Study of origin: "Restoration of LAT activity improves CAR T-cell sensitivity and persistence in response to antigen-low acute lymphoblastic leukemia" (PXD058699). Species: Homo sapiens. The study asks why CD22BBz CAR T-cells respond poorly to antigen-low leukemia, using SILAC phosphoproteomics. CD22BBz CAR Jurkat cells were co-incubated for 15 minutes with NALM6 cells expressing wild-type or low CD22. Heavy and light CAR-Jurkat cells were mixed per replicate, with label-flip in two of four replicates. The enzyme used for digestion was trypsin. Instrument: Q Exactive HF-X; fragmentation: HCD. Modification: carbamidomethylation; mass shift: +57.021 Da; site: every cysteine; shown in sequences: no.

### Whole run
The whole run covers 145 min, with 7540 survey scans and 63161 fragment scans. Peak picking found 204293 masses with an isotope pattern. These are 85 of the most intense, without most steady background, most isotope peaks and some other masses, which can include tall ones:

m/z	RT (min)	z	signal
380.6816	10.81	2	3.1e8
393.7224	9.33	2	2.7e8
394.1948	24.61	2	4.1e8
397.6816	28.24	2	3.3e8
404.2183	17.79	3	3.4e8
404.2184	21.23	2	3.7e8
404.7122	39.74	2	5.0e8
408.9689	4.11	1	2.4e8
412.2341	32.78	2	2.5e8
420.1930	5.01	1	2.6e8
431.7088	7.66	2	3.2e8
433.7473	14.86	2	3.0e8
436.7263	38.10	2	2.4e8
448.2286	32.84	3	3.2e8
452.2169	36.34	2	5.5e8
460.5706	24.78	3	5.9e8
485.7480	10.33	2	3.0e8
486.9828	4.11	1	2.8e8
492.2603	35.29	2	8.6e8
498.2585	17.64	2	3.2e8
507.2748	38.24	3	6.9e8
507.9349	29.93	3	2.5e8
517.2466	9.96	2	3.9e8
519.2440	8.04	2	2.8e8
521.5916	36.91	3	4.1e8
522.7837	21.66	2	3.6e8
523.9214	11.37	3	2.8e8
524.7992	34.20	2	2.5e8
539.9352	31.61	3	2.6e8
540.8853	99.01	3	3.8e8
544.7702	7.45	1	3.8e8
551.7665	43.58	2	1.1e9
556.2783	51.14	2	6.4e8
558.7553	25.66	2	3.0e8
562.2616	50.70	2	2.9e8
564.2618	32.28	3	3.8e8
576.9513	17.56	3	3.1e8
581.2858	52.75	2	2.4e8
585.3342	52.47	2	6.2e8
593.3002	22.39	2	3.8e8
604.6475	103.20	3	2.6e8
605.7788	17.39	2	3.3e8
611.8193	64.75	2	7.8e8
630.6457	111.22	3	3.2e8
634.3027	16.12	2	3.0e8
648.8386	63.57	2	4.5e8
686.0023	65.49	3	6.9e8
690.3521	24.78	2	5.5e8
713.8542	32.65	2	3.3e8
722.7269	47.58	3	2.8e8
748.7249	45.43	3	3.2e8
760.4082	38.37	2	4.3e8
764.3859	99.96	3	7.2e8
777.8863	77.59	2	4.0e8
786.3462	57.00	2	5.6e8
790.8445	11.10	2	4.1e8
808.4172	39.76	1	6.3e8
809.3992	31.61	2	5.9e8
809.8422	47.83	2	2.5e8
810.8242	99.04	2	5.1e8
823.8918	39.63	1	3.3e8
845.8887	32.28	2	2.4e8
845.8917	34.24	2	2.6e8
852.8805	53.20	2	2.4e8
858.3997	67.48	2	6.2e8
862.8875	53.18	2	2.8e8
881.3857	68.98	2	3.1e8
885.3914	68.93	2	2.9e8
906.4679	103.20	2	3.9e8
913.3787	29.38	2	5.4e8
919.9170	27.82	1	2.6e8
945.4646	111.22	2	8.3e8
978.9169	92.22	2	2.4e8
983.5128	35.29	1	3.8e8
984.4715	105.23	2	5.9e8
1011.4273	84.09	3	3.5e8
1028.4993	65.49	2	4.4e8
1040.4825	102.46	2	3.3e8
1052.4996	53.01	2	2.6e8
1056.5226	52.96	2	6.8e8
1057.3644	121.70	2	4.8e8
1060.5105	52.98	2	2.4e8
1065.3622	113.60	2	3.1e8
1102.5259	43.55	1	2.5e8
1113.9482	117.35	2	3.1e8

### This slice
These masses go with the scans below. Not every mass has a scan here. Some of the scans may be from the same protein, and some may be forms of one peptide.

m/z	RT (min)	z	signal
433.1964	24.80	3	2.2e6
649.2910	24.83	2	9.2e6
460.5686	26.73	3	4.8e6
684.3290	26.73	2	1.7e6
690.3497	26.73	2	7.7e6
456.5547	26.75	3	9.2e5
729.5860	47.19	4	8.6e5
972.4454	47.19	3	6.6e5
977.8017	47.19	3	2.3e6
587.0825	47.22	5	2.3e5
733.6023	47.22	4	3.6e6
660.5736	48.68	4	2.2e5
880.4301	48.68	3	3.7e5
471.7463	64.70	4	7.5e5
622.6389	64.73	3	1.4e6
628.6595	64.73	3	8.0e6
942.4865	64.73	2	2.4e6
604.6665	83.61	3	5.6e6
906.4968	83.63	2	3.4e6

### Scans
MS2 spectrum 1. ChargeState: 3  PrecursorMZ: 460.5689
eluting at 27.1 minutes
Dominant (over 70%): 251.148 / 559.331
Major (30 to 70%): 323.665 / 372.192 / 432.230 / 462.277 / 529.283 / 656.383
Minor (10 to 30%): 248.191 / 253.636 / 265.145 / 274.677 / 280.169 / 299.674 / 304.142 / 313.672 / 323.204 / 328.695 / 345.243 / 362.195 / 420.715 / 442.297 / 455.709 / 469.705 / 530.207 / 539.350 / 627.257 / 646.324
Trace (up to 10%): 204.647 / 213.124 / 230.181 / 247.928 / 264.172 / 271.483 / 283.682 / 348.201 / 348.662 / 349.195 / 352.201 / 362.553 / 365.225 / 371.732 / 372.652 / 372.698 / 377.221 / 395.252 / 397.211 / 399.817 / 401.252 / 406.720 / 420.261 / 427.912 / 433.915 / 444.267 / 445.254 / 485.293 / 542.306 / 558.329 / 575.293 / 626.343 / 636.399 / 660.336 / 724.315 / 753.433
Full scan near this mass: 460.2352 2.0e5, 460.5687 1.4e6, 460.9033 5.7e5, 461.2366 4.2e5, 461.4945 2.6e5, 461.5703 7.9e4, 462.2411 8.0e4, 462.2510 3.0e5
What each peak is: 365.225 (y3), 462.277 (y4), 559.331 (y5), 280.169 (y5^2+), 656.383 (y6), 328.695 (y6^2+), 753.433 (y7), 377.221 (y7^2+), 349.195 (b3), 530.207 (b4), 627.257 (b5), 724.315 (b6), 251.148 (y2-NH3), 348.201 (y3-NH3), 444.267 (y4-H2O), 445.254 (y4-NH3), 542.306 (y5-NH3), 432.230 (b4-H3PO4), 529.283 (b5-H3PO4), 265.145 (b5-H3PO4^2+), 626.343 (b6-H3PO4), 313.672 (b6-H3PO4^2+), 362.195 (b7-H3PO4^2+), 427.912 (prec-H3PO4^3+)
Peptide: R(+6)EGT(ph)PPPPPPSR(+6)
Confidence: very strong

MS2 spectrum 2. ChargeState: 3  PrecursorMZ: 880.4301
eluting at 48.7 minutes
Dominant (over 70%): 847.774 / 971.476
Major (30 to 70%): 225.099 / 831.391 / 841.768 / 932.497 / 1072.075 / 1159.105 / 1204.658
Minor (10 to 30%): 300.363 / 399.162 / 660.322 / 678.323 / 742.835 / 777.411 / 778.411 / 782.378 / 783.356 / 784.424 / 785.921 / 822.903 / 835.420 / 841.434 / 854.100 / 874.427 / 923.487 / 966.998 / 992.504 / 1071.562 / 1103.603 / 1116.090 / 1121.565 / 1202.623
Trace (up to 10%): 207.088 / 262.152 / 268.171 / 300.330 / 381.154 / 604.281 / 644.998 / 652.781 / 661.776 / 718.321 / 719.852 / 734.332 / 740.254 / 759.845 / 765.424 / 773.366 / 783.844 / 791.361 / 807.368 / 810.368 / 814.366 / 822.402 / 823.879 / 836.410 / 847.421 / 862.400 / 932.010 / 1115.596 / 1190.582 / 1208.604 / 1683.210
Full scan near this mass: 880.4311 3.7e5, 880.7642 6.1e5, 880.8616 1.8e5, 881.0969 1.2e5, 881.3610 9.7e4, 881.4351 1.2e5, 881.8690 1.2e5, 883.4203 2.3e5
What each peak is: 773.366 (y7), 874.427 (y8), 971.476 (y9), 1103.603 (y10), 1204.658 (y11), 778.411 (y14^2+), 932.497 (y18^2+), 225.099 (b2), 399.162 (b4), 661.776 (b13^2+), 718.321 (b14^2+), 923.487 (y18-H2O^2+), 966.998 (y19-H3PO4^2+), 1072.075 (y21-H3PO4^2+), 1115.596 (y22-H3PO4^2+), 1159.105 (y23-H3PO4^2+), 1202.623 (y24-H3PO4^2+), 207.088 (b2-H2O), 381.154 (b4-H2O), 678.323 (b7-H3PO4), 652.781 (b13-H2O^2+), 719.852 (b15-H3PO4^2+), 759.845 (b15-H2O^2+), 785.921 (b16-H3PO4^2+), 847.774 (prec-H3PO4^3+), 1116.090 (y22-H3PO4^2+ iso1)
Peptide: HSSSPLS(ph)PGGPTHLTK(+4)PTTTSSSER(+6)
Confidence: very strong

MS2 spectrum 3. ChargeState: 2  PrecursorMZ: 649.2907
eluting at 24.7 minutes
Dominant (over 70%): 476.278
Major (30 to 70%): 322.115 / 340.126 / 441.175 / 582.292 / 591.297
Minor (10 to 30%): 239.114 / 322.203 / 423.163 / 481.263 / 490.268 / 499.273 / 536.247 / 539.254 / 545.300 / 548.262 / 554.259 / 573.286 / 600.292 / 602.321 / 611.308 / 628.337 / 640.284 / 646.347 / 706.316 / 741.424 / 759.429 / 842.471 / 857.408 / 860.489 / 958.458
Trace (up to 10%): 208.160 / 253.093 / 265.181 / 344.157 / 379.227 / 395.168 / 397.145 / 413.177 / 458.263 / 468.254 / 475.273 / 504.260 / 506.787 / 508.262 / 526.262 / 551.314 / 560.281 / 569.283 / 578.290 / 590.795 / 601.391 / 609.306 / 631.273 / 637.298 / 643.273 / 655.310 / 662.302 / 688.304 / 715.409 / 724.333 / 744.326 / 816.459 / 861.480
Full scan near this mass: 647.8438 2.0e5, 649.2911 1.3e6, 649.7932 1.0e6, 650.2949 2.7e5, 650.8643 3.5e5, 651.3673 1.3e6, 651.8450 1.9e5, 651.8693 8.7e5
What each peak is: 208.160 (y2), 265.181 (y3), 322.203 (y4), 379.227 (y5), 476.278 (y6), 643.273 (y7), 744.326 (y8), 857.408 (y9), 958.458 (y10), 548.262 (y11^2+), 340.126 (b3), 441.175 (b4), 554.259 (b5), 655.310 (b6), 545.300 (y7-H3PO4), 646.347 (y8-H3PO4), 759.429 (y9-H3PO4), 499.273 (y11-H3PO4^2+), 539.254 (y11-H2O^2+), 322.115 (b3-H2O), 423.163 (b4-H2O), 536.247 (b5-H2O), 637.298 (b6-H2O), 724.333 (b7-H3PO4), 413.177 (a4), 526.262 (a5), 640.284 (prec-H2O^2+), 239.114 (internal HT), 253.093 (internal DH)
Peptide: SDHTLTS(ph)PGGGGK(+4)
Confidence: very strong

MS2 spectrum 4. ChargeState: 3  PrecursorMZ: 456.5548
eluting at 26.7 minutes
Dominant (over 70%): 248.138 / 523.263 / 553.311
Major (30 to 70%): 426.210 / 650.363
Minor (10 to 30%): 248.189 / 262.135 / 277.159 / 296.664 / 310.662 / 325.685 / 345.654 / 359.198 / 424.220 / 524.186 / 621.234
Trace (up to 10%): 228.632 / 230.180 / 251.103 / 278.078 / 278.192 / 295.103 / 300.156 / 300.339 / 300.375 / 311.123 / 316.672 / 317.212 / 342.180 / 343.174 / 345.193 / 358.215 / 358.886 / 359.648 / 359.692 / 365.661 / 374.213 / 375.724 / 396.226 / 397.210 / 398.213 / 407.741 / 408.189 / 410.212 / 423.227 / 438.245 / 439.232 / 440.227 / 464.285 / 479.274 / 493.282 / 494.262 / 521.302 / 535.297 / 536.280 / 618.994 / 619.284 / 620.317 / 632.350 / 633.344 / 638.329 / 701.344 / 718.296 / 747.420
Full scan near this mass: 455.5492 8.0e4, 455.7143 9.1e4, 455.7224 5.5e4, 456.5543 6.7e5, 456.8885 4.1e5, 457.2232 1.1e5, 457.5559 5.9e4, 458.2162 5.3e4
What each peak is: 359.198 (y3), 228.632 (y4^2+), 553.311 (y5), 277.159 (y5^2+), 650.363 (y6), 325.685 (y6^2+), 747.420 (y7), 374.213 (y7^2+), 343.174 (b3), 524.186 (b4), 621.234 (b5), 311.123 (b5^2+), 718.296 (b6), 359.648 (b6^2+), 342.180 (y3-NH3), 438.245 (y4-H2O), 439.232 (y4-NH3), 535.297 (y5-H2O), 536.280 (y5-NH3), 632.350 (y6-H2O), 633.344 (y6-NH3), 426.210 (b4-H3PO4), 523.263 (b5-H3PO4), 262.135 (b5-H3PO4^2+), 620.317 (b6-H3PO4), 310.662 (b6-H3PO4^2+)
Peptide: REGT(ph)PPPPPPSR
Confidence: very strong

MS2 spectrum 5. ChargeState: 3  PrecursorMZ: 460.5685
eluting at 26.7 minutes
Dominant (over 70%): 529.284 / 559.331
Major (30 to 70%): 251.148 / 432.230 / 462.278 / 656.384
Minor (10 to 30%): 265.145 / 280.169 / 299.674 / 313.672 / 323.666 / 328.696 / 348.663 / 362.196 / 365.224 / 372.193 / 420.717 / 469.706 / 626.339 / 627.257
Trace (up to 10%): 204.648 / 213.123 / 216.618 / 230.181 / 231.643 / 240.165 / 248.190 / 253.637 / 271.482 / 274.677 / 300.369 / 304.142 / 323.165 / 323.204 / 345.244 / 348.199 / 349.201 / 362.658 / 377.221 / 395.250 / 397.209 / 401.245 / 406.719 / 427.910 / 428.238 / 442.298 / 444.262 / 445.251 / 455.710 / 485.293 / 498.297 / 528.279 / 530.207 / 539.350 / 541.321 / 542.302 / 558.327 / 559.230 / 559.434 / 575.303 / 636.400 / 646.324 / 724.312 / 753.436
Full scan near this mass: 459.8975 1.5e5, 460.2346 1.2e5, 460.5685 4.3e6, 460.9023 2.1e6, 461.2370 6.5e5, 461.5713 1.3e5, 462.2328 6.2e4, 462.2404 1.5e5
Same precursor as scan 1 and at about the same time. Shared peaks include that scan's y3, y4, y5, y5^2+, y6, y6^2+, y7 and y7^2+.
What each peak is: 365.224 (y3), 462.278 (y4), 231.643 (y4^2+), 559.331 (y5), 280.169 (y5^2+), 656.384 (y6), 328.696 (y6^2+), 753.436 (y7), 377.221 (y7^2+), 530.207 (b4), 627.257 (b5), 724.312 (b6), 362.658 (b6^2+), 251.148 (y2-NH3), 348.199 (y3-NH3), 444.262 (y4-H2O), 445.251 (y4-NH3), 541.321 (y5-H2O), 542.302 (y5-NH3), 432.230 (b4-H3PO4), 216.618 (b4-H3PO4^2+), 529.284 (b5-H3PO4), 265.145 (b5-H3PO4^2+), 626.339 (b6-H3PO4), 313.672 (b6-H3PO4^2+), 362.196 (b7-H3PO4^2+), 427.910 (prec-H3PO4^3+)
Peptide: R(+6)EGT(ph)PPPPPPSR(+6)
Confidence: very strong

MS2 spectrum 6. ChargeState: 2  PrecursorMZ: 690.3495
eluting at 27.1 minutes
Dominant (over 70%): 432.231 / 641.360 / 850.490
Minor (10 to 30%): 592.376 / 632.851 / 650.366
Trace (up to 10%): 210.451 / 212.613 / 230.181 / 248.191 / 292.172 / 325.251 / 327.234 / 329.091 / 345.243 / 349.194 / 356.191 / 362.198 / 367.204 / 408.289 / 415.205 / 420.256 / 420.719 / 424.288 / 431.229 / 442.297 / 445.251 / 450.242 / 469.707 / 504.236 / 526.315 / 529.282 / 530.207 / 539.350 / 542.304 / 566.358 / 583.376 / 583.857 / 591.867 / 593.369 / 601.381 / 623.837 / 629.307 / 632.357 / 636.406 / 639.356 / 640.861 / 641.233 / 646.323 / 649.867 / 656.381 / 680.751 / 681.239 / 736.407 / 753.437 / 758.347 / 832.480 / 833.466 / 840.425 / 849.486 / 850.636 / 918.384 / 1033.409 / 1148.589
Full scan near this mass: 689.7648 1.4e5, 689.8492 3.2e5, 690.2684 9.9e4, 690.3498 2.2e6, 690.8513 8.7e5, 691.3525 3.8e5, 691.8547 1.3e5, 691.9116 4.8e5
The same neutral mass as scan 1, at another charge and at about the same time. The peaks in common include scan 1's b3, b4, y6 and y7.
What each peak is: 656.381 (y6), 753.437 (y7), 850.490 (y8), 292.172 (b2), 349.194 (b3), 530.207 (b4), 445.251 (y4-NH3), 542.304 (y5-NH3), 639.356 (y6-NH3), 736.407 (y7-NH3), 832.480 (y8-H2O), 833.466 (y8-NH3), 432.231 (b4-H3PO4), 529.282 (b5-H3PO4), 362.198 (b7-H3PO4^2+), 641.360 (prec-H3PO4^2+)
Peptide: R(+6)EGT(ph)PPPPPPSR(+6)
Confidence: very strong

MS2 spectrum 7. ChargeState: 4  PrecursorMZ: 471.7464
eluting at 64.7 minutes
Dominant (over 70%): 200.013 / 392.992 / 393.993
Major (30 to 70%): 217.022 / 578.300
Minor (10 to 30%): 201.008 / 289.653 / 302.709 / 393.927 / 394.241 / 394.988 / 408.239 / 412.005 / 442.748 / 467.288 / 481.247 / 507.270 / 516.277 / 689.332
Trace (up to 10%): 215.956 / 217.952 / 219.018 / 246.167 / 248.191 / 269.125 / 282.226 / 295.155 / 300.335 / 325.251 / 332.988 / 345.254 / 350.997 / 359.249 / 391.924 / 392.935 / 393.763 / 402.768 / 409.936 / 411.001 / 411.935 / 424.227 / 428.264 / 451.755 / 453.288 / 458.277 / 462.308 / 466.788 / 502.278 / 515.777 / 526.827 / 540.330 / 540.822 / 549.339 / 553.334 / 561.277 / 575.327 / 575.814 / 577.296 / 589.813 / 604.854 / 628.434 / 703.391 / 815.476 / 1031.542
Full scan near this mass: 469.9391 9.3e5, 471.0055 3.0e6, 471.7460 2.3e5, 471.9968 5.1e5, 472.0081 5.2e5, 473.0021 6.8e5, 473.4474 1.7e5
What each peak is: 424.227 (y3), 481.247 (y4), 578.300 (y5), 289.653 (y5^2+), 325.251 (b2), 295.155 (b4^2+), 815.476 (b6), 408.239 (b6^2+), 451.755 (b7^2+), 1031.542 (b8), 516.277 (b8^2+), 589.813 (b9^2+), 561.277 (y5-NH3), 689.332 (y6-NH3), 246.167 (b4-H3PO4^2+), 302.709 (b5-H3PO4^2+), 359.249 (b6-H3PO4^2+), 402.768 (b7-H3PO4^2+), 442.748 (b7-H2O^2+), 467.288 (b8-H3PO4^2+), 507.270 (b8-H2O^2+), 540.822 (b9-H3PO4^2+), 604.854 (b10-H3PO4^2+), 269.125 (internal PGN)
Peptide: R(+6)R(+6)PS(ph)LLSEFQPGNER(+6)
Confidence: very strong

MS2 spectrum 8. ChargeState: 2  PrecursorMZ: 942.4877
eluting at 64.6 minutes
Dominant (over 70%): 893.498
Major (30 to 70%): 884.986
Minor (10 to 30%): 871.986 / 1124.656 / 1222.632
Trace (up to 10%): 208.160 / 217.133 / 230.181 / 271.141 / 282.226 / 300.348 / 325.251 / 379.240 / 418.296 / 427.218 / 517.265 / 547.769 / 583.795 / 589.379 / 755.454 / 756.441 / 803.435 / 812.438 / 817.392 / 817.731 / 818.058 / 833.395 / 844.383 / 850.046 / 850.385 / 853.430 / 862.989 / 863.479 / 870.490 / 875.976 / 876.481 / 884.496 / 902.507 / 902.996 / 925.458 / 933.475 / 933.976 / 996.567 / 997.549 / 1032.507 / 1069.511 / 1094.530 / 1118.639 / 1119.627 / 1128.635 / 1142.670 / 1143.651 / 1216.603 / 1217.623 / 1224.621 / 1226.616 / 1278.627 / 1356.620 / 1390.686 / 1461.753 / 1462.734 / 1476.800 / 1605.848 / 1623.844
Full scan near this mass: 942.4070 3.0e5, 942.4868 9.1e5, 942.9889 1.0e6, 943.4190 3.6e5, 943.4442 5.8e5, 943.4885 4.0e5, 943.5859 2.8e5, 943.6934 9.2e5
What each peak is: 853.430 (y7), 427.218 (y7^2+), 1069.511 (y9), 325.251 (b2), 902.507 (b7), 1461.753 (y13-H3PO4), 812.438 (y14-H3PO4^2+), 884.496 (b7-H2O), 1605.848 (b14-H3PO4), 803.435 (b14-H3PO4^2+), 893.498 (prec-H3PO4^2+), 933.976 (prec-NH3^2+)
Peptide: R(+6)R(+6)PS(ph)LLSEFQPGNER(+6)
Confidence: strong

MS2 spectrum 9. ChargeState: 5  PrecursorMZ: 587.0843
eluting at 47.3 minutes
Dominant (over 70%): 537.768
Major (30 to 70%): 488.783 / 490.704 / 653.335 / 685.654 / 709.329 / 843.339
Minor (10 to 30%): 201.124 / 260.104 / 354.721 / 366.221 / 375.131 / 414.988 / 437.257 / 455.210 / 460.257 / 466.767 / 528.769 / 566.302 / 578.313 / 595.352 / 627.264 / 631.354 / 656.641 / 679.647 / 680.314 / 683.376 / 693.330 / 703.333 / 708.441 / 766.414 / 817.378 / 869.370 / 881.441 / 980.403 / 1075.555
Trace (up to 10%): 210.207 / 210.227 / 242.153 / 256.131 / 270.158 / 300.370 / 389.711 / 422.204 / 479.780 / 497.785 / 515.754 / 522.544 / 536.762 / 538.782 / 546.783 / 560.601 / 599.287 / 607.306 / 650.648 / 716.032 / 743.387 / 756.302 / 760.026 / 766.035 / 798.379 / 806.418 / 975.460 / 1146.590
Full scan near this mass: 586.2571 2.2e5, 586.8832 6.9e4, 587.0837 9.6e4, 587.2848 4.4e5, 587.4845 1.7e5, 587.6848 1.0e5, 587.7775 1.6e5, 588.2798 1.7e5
What each peak is: 455.210 (y3), 627.264 (y5), 756.302 (y6), 843.339 (y7), 980.403 (y8), 490.704 (y8^2+), 817.378 (y15^2+), 599.287 (y16^3+), 656.641 (y18^3+), 685.654 (y19^3+), 709.329 (y20^3+), 766.035 (y22^3+), 798.379 (y23^3+), 693.330 (b7), 806.418 (b8), 975.460 (y18-H2O^2+), 595.352 (b7-H3PO4), 708.441 (b8-H3PO4), 354.721 (b8-H3PO4^2+)
Peptide: AK(+4)S(ph)PAPGLASGDR(+6)PPSVSSVHSEGDCNR(+6)
Confidence: strong

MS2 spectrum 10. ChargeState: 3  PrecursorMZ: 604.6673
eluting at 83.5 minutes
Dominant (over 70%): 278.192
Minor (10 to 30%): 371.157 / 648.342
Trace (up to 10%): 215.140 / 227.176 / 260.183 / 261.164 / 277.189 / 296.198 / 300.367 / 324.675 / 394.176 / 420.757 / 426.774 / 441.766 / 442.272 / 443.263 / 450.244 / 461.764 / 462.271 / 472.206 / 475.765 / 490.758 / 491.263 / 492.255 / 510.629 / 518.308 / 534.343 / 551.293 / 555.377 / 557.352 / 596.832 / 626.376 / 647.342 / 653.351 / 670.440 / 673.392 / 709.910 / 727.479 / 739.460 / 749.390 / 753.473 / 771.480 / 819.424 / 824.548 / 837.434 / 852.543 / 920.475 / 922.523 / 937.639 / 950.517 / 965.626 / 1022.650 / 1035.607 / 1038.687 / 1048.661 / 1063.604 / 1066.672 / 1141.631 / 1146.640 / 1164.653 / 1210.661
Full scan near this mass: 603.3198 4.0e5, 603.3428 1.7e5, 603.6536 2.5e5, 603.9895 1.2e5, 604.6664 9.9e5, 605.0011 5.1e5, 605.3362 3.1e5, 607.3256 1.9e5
What each peak is: 278.192 (y2), 450.244 (y4), 551.293 (y5), 648.342 (y6), 324.675 (y6^2+), 749.390 (y7), 709.910 (y13^2+), 227.176 (b2), 394.176 (b3), 653.351 (b5), 837.434 (b7), 950.517 (b8), 475.765 (b8^2+), 1063.604 (b9), 1164.653 (b10), 260.183 (y2-H2O), 261.164 (y2-NH3), 1141.631 (y11-H2O), 296.198 (b3-H3PO4), 555.377 (b5-H3PO4), 739.460 (b7-H3PO4), 819.424 (b7-H2O), 852.543 (b8-H3PO4), 426.774 (b8-H3PO4^2+), 965.626 (b9-H3PO4), 1066.672 (b10-H3PO4), 1146.640 (b10-H2O), 922.523 (a8), 1035.607 (a9), 215.140 (internal LT), 371.157 (internal PTGD), 557.352 (internal PR(+6)PSL), 670.440 (internal PR(+6)PSLL)
Peptide: LLS(ph)PR(+6)PSLLTPTGDPR(+6)
Confidence: very strong

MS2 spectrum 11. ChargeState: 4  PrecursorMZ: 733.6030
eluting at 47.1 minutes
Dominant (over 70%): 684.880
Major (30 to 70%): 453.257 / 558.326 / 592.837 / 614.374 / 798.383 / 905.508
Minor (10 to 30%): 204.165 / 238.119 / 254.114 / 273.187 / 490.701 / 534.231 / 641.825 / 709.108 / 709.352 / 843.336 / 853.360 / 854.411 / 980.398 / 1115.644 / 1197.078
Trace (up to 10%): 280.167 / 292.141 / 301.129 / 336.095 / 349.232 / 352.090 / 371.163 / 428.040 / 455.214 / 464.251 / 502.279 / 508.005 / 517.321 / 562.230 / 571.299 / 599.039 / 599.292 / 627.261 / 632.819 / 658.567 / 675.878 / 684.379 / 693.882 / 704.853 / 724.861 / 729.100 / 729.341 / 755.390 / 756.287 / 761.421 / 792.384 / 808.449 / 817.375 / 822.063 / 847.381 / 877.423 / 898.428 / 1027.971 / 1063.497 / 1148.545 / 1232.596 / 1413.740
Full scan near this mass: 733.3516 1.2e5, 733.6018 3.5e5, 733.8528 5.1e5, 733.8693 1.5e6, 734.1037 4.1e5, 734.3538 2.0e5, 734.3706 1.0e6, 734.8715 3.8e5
The same neutral mass as scan 9, in a different charge state and at about the same time. The peaks in common include scan 9's y3, y5, y7, y8, y8^2+, y15^2+, y16^3+ and y23^3+.
What each peak is: 455.214 (y3), 627.261 (y5), 843.336 (y7), 980.398 (y8), 490.701 (y8^2+), 817.375 (y15^2+), 898.428 (y16^2+), 599.292 (y16^3+), 1027.971 (y19^2+), 1063.497 (y20^2+), 1148.545 (y22^2+), 1197.078 (y23^2+), 798.383 (y23^3+), 1232.596 (y24^2+), 822.063 (y24^3+), 854.411 (y25^3+), 204.165 (b2), 371.163 (b3), 273.187 (b3-H3PO4), 709.108 (prec-H3PO4^4+), 729.100 (prec-H2O^4+), 729.341 (prec-NH3^4+), 336.095 (internal S(ph)PA)
Peptide: AK(+4)S(ph)PAPGLASGDR(+6)PPSVSSVHSEGDCNR(+6)
Confidence: strong

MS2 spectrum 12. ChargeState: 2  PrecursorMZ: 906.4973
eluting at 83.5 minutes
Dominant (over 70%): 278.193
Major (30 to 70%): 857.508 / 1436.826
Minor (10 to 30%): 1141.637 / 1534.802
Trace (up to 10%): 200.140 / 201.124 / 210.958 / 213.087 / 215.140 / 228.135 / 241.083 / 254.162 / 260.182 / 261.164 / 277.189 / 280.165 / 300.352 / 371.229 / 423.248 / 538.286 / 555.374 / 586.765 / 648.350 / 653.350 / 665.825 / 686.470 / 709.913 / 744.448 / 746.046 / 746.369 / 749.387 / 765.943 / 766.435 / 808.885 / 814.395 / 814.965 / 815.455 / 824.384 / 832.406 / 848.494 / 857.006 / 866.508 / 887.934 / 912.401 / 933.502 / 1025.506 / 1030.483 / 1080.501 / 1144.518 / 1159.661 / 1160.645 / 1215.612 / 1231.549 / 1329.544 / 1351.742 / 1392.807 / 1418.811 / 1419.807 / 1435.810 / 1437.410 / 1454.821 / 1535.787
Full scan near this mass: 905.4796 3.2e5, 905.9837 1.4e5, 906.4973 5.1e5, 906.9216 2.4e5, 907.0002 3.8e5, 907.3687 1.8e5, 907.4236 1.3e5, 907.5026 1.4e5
Same neutral mass as scan 10, in a different charge state and at about the same time. The peaks in common include scan 10's b5, y2, y6, y7 and y13^2+.
What each peak is: 278.193 (y2), 648.350 (y6), 749.387 (y7), 1159.661 (y11), 1418.811 (y13), 709.913 (y13^2+), 653.350 (b5), 1534.802 (b14), 260.182 (y2-H2O), 261.164 (y2-NH3), 1141.637 (y11-H2O), 555.374 (b5-H3PO4), 933.502 (b8-NH3), 1436.826 (b14-H3PO4), 857.508 (prec-H3PO4^2+), 201.124 (internal SL), 213.087 (internal DP), 215.140 (internal LT), 1419.807 (y13 iso1)
Peptide: LLS(ph)PR(+6)PSLLTPTGDPR(+6)
Confidence: moderate

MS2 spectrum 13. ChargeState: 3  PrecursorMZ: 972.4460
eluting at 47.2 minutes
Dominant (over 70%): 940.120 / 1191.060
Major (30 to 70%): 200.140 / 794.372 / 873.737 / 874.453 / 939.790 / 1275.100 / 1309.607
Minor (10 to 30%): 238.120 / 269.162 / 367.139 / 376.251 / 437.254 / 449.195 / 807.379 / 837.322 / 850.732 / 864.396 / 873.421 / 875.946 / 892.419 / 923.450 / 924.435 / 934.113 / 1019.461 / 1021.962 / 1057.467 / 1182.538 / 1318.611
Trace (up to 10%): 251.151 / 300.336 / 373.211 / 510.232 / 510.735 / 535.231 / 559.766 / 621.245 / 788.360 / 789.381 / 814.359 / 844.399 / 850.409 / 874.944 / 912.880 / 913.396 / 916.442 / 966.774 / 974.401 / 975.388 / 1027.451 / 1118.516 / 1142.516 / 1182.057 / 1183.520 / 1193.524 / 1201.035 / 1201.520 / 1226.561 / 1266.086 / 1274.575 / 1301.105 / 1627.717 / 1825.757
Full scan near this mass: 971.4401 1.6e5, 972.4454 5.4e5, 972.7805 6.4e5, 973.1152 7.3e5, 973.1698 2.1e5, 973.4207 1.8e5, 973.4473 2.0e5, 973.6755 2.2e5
What each peak is: 449.195 (y3), 621.245 (y5), 837.322 (y7), 1627.717 (y15), 814.359 (y15^2+), 892.419 (y16^2+), 1021.962 (y19^2+), 1057.467 (y20^2+), 1142.516 (y22^2+), 1191.060 (y23^2+), 1226.561 (y24^2+), 1275.100 (y25^2+), 200.140 (b2), 367.139 (b3), 535.231 (b5), 873.421 (b9), 1182.057 (y23-H2O^2+), 1182.538 (y23-NH3^2+), 1266.086 (y25-H2O^2+), 1309.607 (y26-H3PO4^2+), 269.162 (b3-H3PO4), 437.254 (b5-H3PO4), 939.790 (prec-H3PO4^3+), 966.774 (prec-NH3^3+), 373.211 (internal VSSV), 940.120 (prec-H3PO4^3+ iso1)
Peptide: AKS(ph)PAPGLASGDRPPSVSSVHSEGDCNR
Confidence: strong

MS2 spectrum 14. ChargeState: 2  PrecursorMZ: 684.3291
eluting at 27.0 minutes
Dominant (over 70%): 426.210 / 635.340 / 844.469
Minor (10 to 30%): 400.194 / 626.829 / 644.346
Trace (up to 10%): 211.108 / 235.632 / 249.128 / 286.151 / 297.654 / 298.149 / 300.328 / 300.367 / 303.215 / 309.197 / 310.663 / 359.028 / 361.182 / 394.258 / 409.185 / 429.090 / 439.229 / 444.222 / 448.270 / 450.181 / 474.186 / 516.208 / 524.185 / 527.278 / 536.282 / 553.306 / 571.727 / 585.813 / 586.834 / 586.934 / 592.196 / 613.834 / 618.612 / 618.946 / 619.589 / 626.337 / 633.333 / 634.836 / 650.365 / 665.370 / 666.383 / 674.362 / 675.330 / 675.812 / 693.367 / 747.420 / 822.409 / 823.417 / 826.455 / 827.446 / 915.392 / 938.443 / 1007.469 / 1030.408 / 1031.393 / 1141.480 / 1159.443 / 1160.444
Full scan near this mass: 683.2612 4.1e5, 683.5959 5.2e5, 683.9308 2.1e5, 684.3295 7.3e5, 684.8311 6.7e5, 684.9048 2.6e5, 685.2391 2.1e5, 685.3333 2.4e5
Same neutral mass as scan 4, in a different charge state and at about the same time. The peaks in common include that scan's b4, y5, y6 and y7.
What each peak is: 553.306 (y5), 650.365 (y6), 747.420 (y7), 844.469 (y8), 286.151 (b2), 524.185 (b4), 439.229 (y4-NH3), 536.282 (y5-NH3), 633.333 (y6-NH3), 826.455 (y8-H2O), 827.446 (y8-NH3), 1007.469 (y9-H2O), 426.210 (b4-H3PO4), 310.663 (b6-H3PO4^2+), 635.340 (prec-H3PO4^2+), 675.330 (prec-H2O^2+), 675.812 (prec-NH3^2+)
Peptide: REGT(ph)PPPPPPSR
Confidence: strong

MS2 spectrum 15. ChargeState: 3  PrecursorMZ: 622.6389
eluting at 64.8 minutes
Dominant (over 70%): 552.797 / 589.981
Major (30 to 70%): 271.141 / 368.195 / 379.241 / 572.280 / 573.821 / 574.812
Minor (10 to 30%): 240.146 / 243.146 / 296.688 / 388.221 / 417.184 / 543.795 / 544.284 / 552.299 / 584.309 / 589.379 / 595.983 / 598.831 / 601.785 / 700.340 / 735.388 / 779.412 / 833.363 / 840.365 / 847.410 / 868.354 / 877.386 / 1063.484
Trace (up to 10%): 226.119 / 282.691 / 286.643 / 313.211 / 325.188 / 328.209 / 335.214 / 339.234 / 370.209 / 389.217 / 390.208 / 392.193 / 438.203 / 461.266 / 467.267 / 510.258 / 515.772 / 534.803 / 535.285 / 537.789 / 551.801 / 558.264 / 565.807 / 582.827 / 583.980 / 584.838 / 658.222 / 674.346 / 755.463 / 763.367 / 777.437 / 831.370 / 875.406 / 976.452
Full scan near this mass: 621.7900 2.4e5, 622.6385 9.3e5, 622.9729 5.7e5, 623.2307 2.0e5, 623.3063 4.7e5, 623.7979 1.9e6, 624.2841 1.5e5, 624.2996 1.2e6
What each peak is: 572.280 (y5), 286.643 (y5^2+), 700.340 (y6), 847.410 (y7), 976.452 (y8), 1063.484 (y9), 313.211 (b2), 510.258 (b8^2+), 240.146 (b4-H3PO4^2+), 296.688 (b5-H3PO4^2+), 461.266 (b8-H3PO4^2+), 534.803 (b9-H3PO4^2+), 598.831 (b10-H3PO4^2+), 589.981 (prec-H3PO4^3+)
Peptide: RRPS(ph)LLSEFQPGNER
Confidence: very strong

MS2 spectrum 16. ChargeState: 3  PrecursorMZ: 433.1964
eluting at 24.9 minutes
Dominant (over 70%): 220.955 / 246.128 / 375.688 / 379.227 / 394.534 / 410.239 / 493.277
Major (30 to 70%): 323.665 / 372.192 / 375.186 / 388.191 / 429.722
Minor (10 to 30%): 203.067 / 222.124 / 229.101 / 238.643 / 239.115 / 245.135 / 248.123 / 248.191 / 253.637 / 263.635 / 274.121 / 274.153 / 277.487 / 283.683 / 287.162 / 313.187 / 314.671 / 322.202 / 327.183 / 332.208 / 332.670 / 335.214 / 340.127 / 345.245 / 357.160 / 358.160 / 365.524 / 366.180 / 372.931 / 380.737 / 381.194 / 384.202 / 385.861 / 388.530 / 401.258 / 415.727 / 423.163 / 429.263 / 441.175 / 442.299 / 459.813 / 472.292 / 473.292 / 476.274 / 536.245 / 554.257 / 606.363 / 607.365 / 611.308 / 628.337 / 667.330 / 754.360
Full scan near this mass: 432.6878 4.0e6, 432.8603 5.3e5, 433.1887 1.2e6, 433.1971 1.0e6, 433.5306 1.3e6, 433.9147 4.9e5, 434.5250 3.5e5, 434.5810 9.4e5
Same neutral mass as scan 3, at another charge and at about the same time. Shared peaks include scan 3's b3, b4, b5, y4, y5 and y6.
What each peak is: 322.202 (y4), 379.227 (y5), 476.274 (y6), 238.643 (y6^2+), 203.067 (b2), 340.127 (b3), 441.175 (b4), 554.257 (b5), 423.163 (b4-H2O), 536.245 (b5-H2O)
Peptide: SDHTLTS(ph)PGGGGK(+4)
Confidence: moderate
Other contenders: SDHTLT(ph)SPGGGGK(+4) - very weak
Positional isomers that this scan does not fully resolve.

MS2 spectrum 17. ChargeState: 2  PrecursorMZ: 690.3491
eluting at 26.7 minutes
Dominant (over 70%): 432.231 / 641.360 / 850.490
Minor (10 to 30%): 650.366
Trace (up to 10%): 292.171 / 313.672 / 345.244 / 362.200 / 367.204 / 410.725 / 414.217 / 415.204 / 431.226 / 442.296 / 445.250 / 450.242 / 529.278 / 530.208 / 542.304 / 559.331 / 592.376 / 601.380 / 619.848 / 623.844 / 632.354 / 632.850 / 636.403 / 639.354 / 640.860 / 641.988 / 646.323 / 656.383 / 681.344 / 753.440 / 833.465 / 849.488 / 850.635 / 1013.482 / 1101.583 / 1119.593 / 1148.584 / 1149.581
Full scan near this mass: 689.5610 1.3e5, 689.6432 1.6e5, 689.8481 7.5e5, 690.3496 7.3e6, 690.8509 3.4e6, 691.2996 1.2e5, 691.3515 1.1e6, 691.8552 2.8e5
The same neutral mass as scan 5, at another charge and at about the same time. Recurring here: scan 5's b4, y5, y6 and y7.
What each peak is: 559.331 (y5), 656.383 (y6), 753.440 (y7), 850.490 (y8), 292.171 (b2), 530.208 (b4), 445.250 (y4-NH3), 542.304 (y5-NH3), 639.354 (y6-NH3), 833.465 (y8-NH3), 1119.593 (y11-H3PO4), 432.231 (b4-H3PO4), 529.278 (b5-H3PO4), 313.672 (b6-H3PO4^2+), 362.200 (b7-H3PO4^2+), 410.725 (b8-H3PO4^2+), 1101.583 (b11-H3PO4), 641.360 (prec-H3PO4^2+), 681.344 (prec-H2O^2+)
Peptide: R(+6)EGT(ph)PPPPPPSR(+6)
Confidence: very strong

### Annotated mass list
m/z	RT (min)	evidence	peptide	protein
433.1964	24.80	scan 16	SDHTLTS(ph)PGGGGK(+4) (site uncertain)	NCOR2
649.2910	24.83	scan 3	SDHTLTS(ph)PGGGGK(+4)	NCOR2
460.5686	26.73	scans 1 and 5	R(+6)EGT(ph)PPPPPPSR(+6)	NCOR2
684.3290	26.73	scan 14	REGT(ph)PPPPPPSR	NCOR2
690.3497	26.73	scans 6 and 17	R(+6)EGT(ph)PPPPPPSR(+6)	NCOR2
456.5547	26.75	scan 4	REGT(ph)PPPPPPSR	NCOR2
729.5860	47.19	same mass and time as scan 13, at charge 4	AKS(ph)PAPGLASGDRPPSVSSVHSEGDCNR	NCOR2
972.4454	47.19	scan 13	AKS(ph)PAPGLASGDRPPSVSSVHSEGDCNR	NCOR2
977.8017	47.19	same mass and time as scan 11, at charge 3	AK(+4)S(ph)PAPGLASGDR(+6)PPSVSSVHSEGDCNR(+6)	NCOR2
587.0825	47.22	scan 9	AK(+4)S(ph)PAPGLASGDR(+6)PPSVSSVHSEGDCNR(+6)	NCOR2
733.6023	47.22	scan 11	AK(+4)S(ph)PAPGLASGDR(+6)PPSVSSVHSEGDCNR(+6)	NCOR2
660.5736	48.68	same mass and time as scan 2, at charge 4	HSSSPLS(ph)PGGPTHLTK(+4)PTTTSSSER(+6)	NCOR2
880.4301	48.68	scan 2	HSSSPLS(ph)PGGPTHLTK(+4)PTTTSSSER(+6)	NCOR2
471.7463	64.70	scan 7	R(+6)R(+6)PS(ph)LLSEFQPGNER(+6)	NCOR2
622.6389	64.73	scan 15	RRPS(ph)LLSEFQPGNER	NCOR2
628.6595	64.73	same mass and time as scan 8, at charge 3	R(+6)R(+6)PS(ph)LLSEFQPGNER(+6)	NCOR2
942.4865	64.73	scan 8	R(+6)R(+6)PS(ph)LLSEFQPGNER(+6)	NCOR2
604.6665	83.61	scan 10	LLS(ph)PR(+6)PSLLTPTGDPR(+6)	NCOR2
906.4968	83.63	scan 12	LLS(ph)PR(+6)PSLLTPTGDPR(+6) (uncertain)	NCOR2, if the peptide is right

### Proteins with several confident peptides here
- Scans 1, 2, 3, 4, 5, 6, 7, 8, 9, 10, 11, 13, 14, 15, 16 and 17: 6 peptides of Nuclear receptor corepressor 2 (NCOR2, Q9Y618). These scans cover residues 64-78, 937-952, 1380-1391, 1772-1796, 2387-2399 and 2411-2438 of its 2514 residues. Scan 12 may belong here too.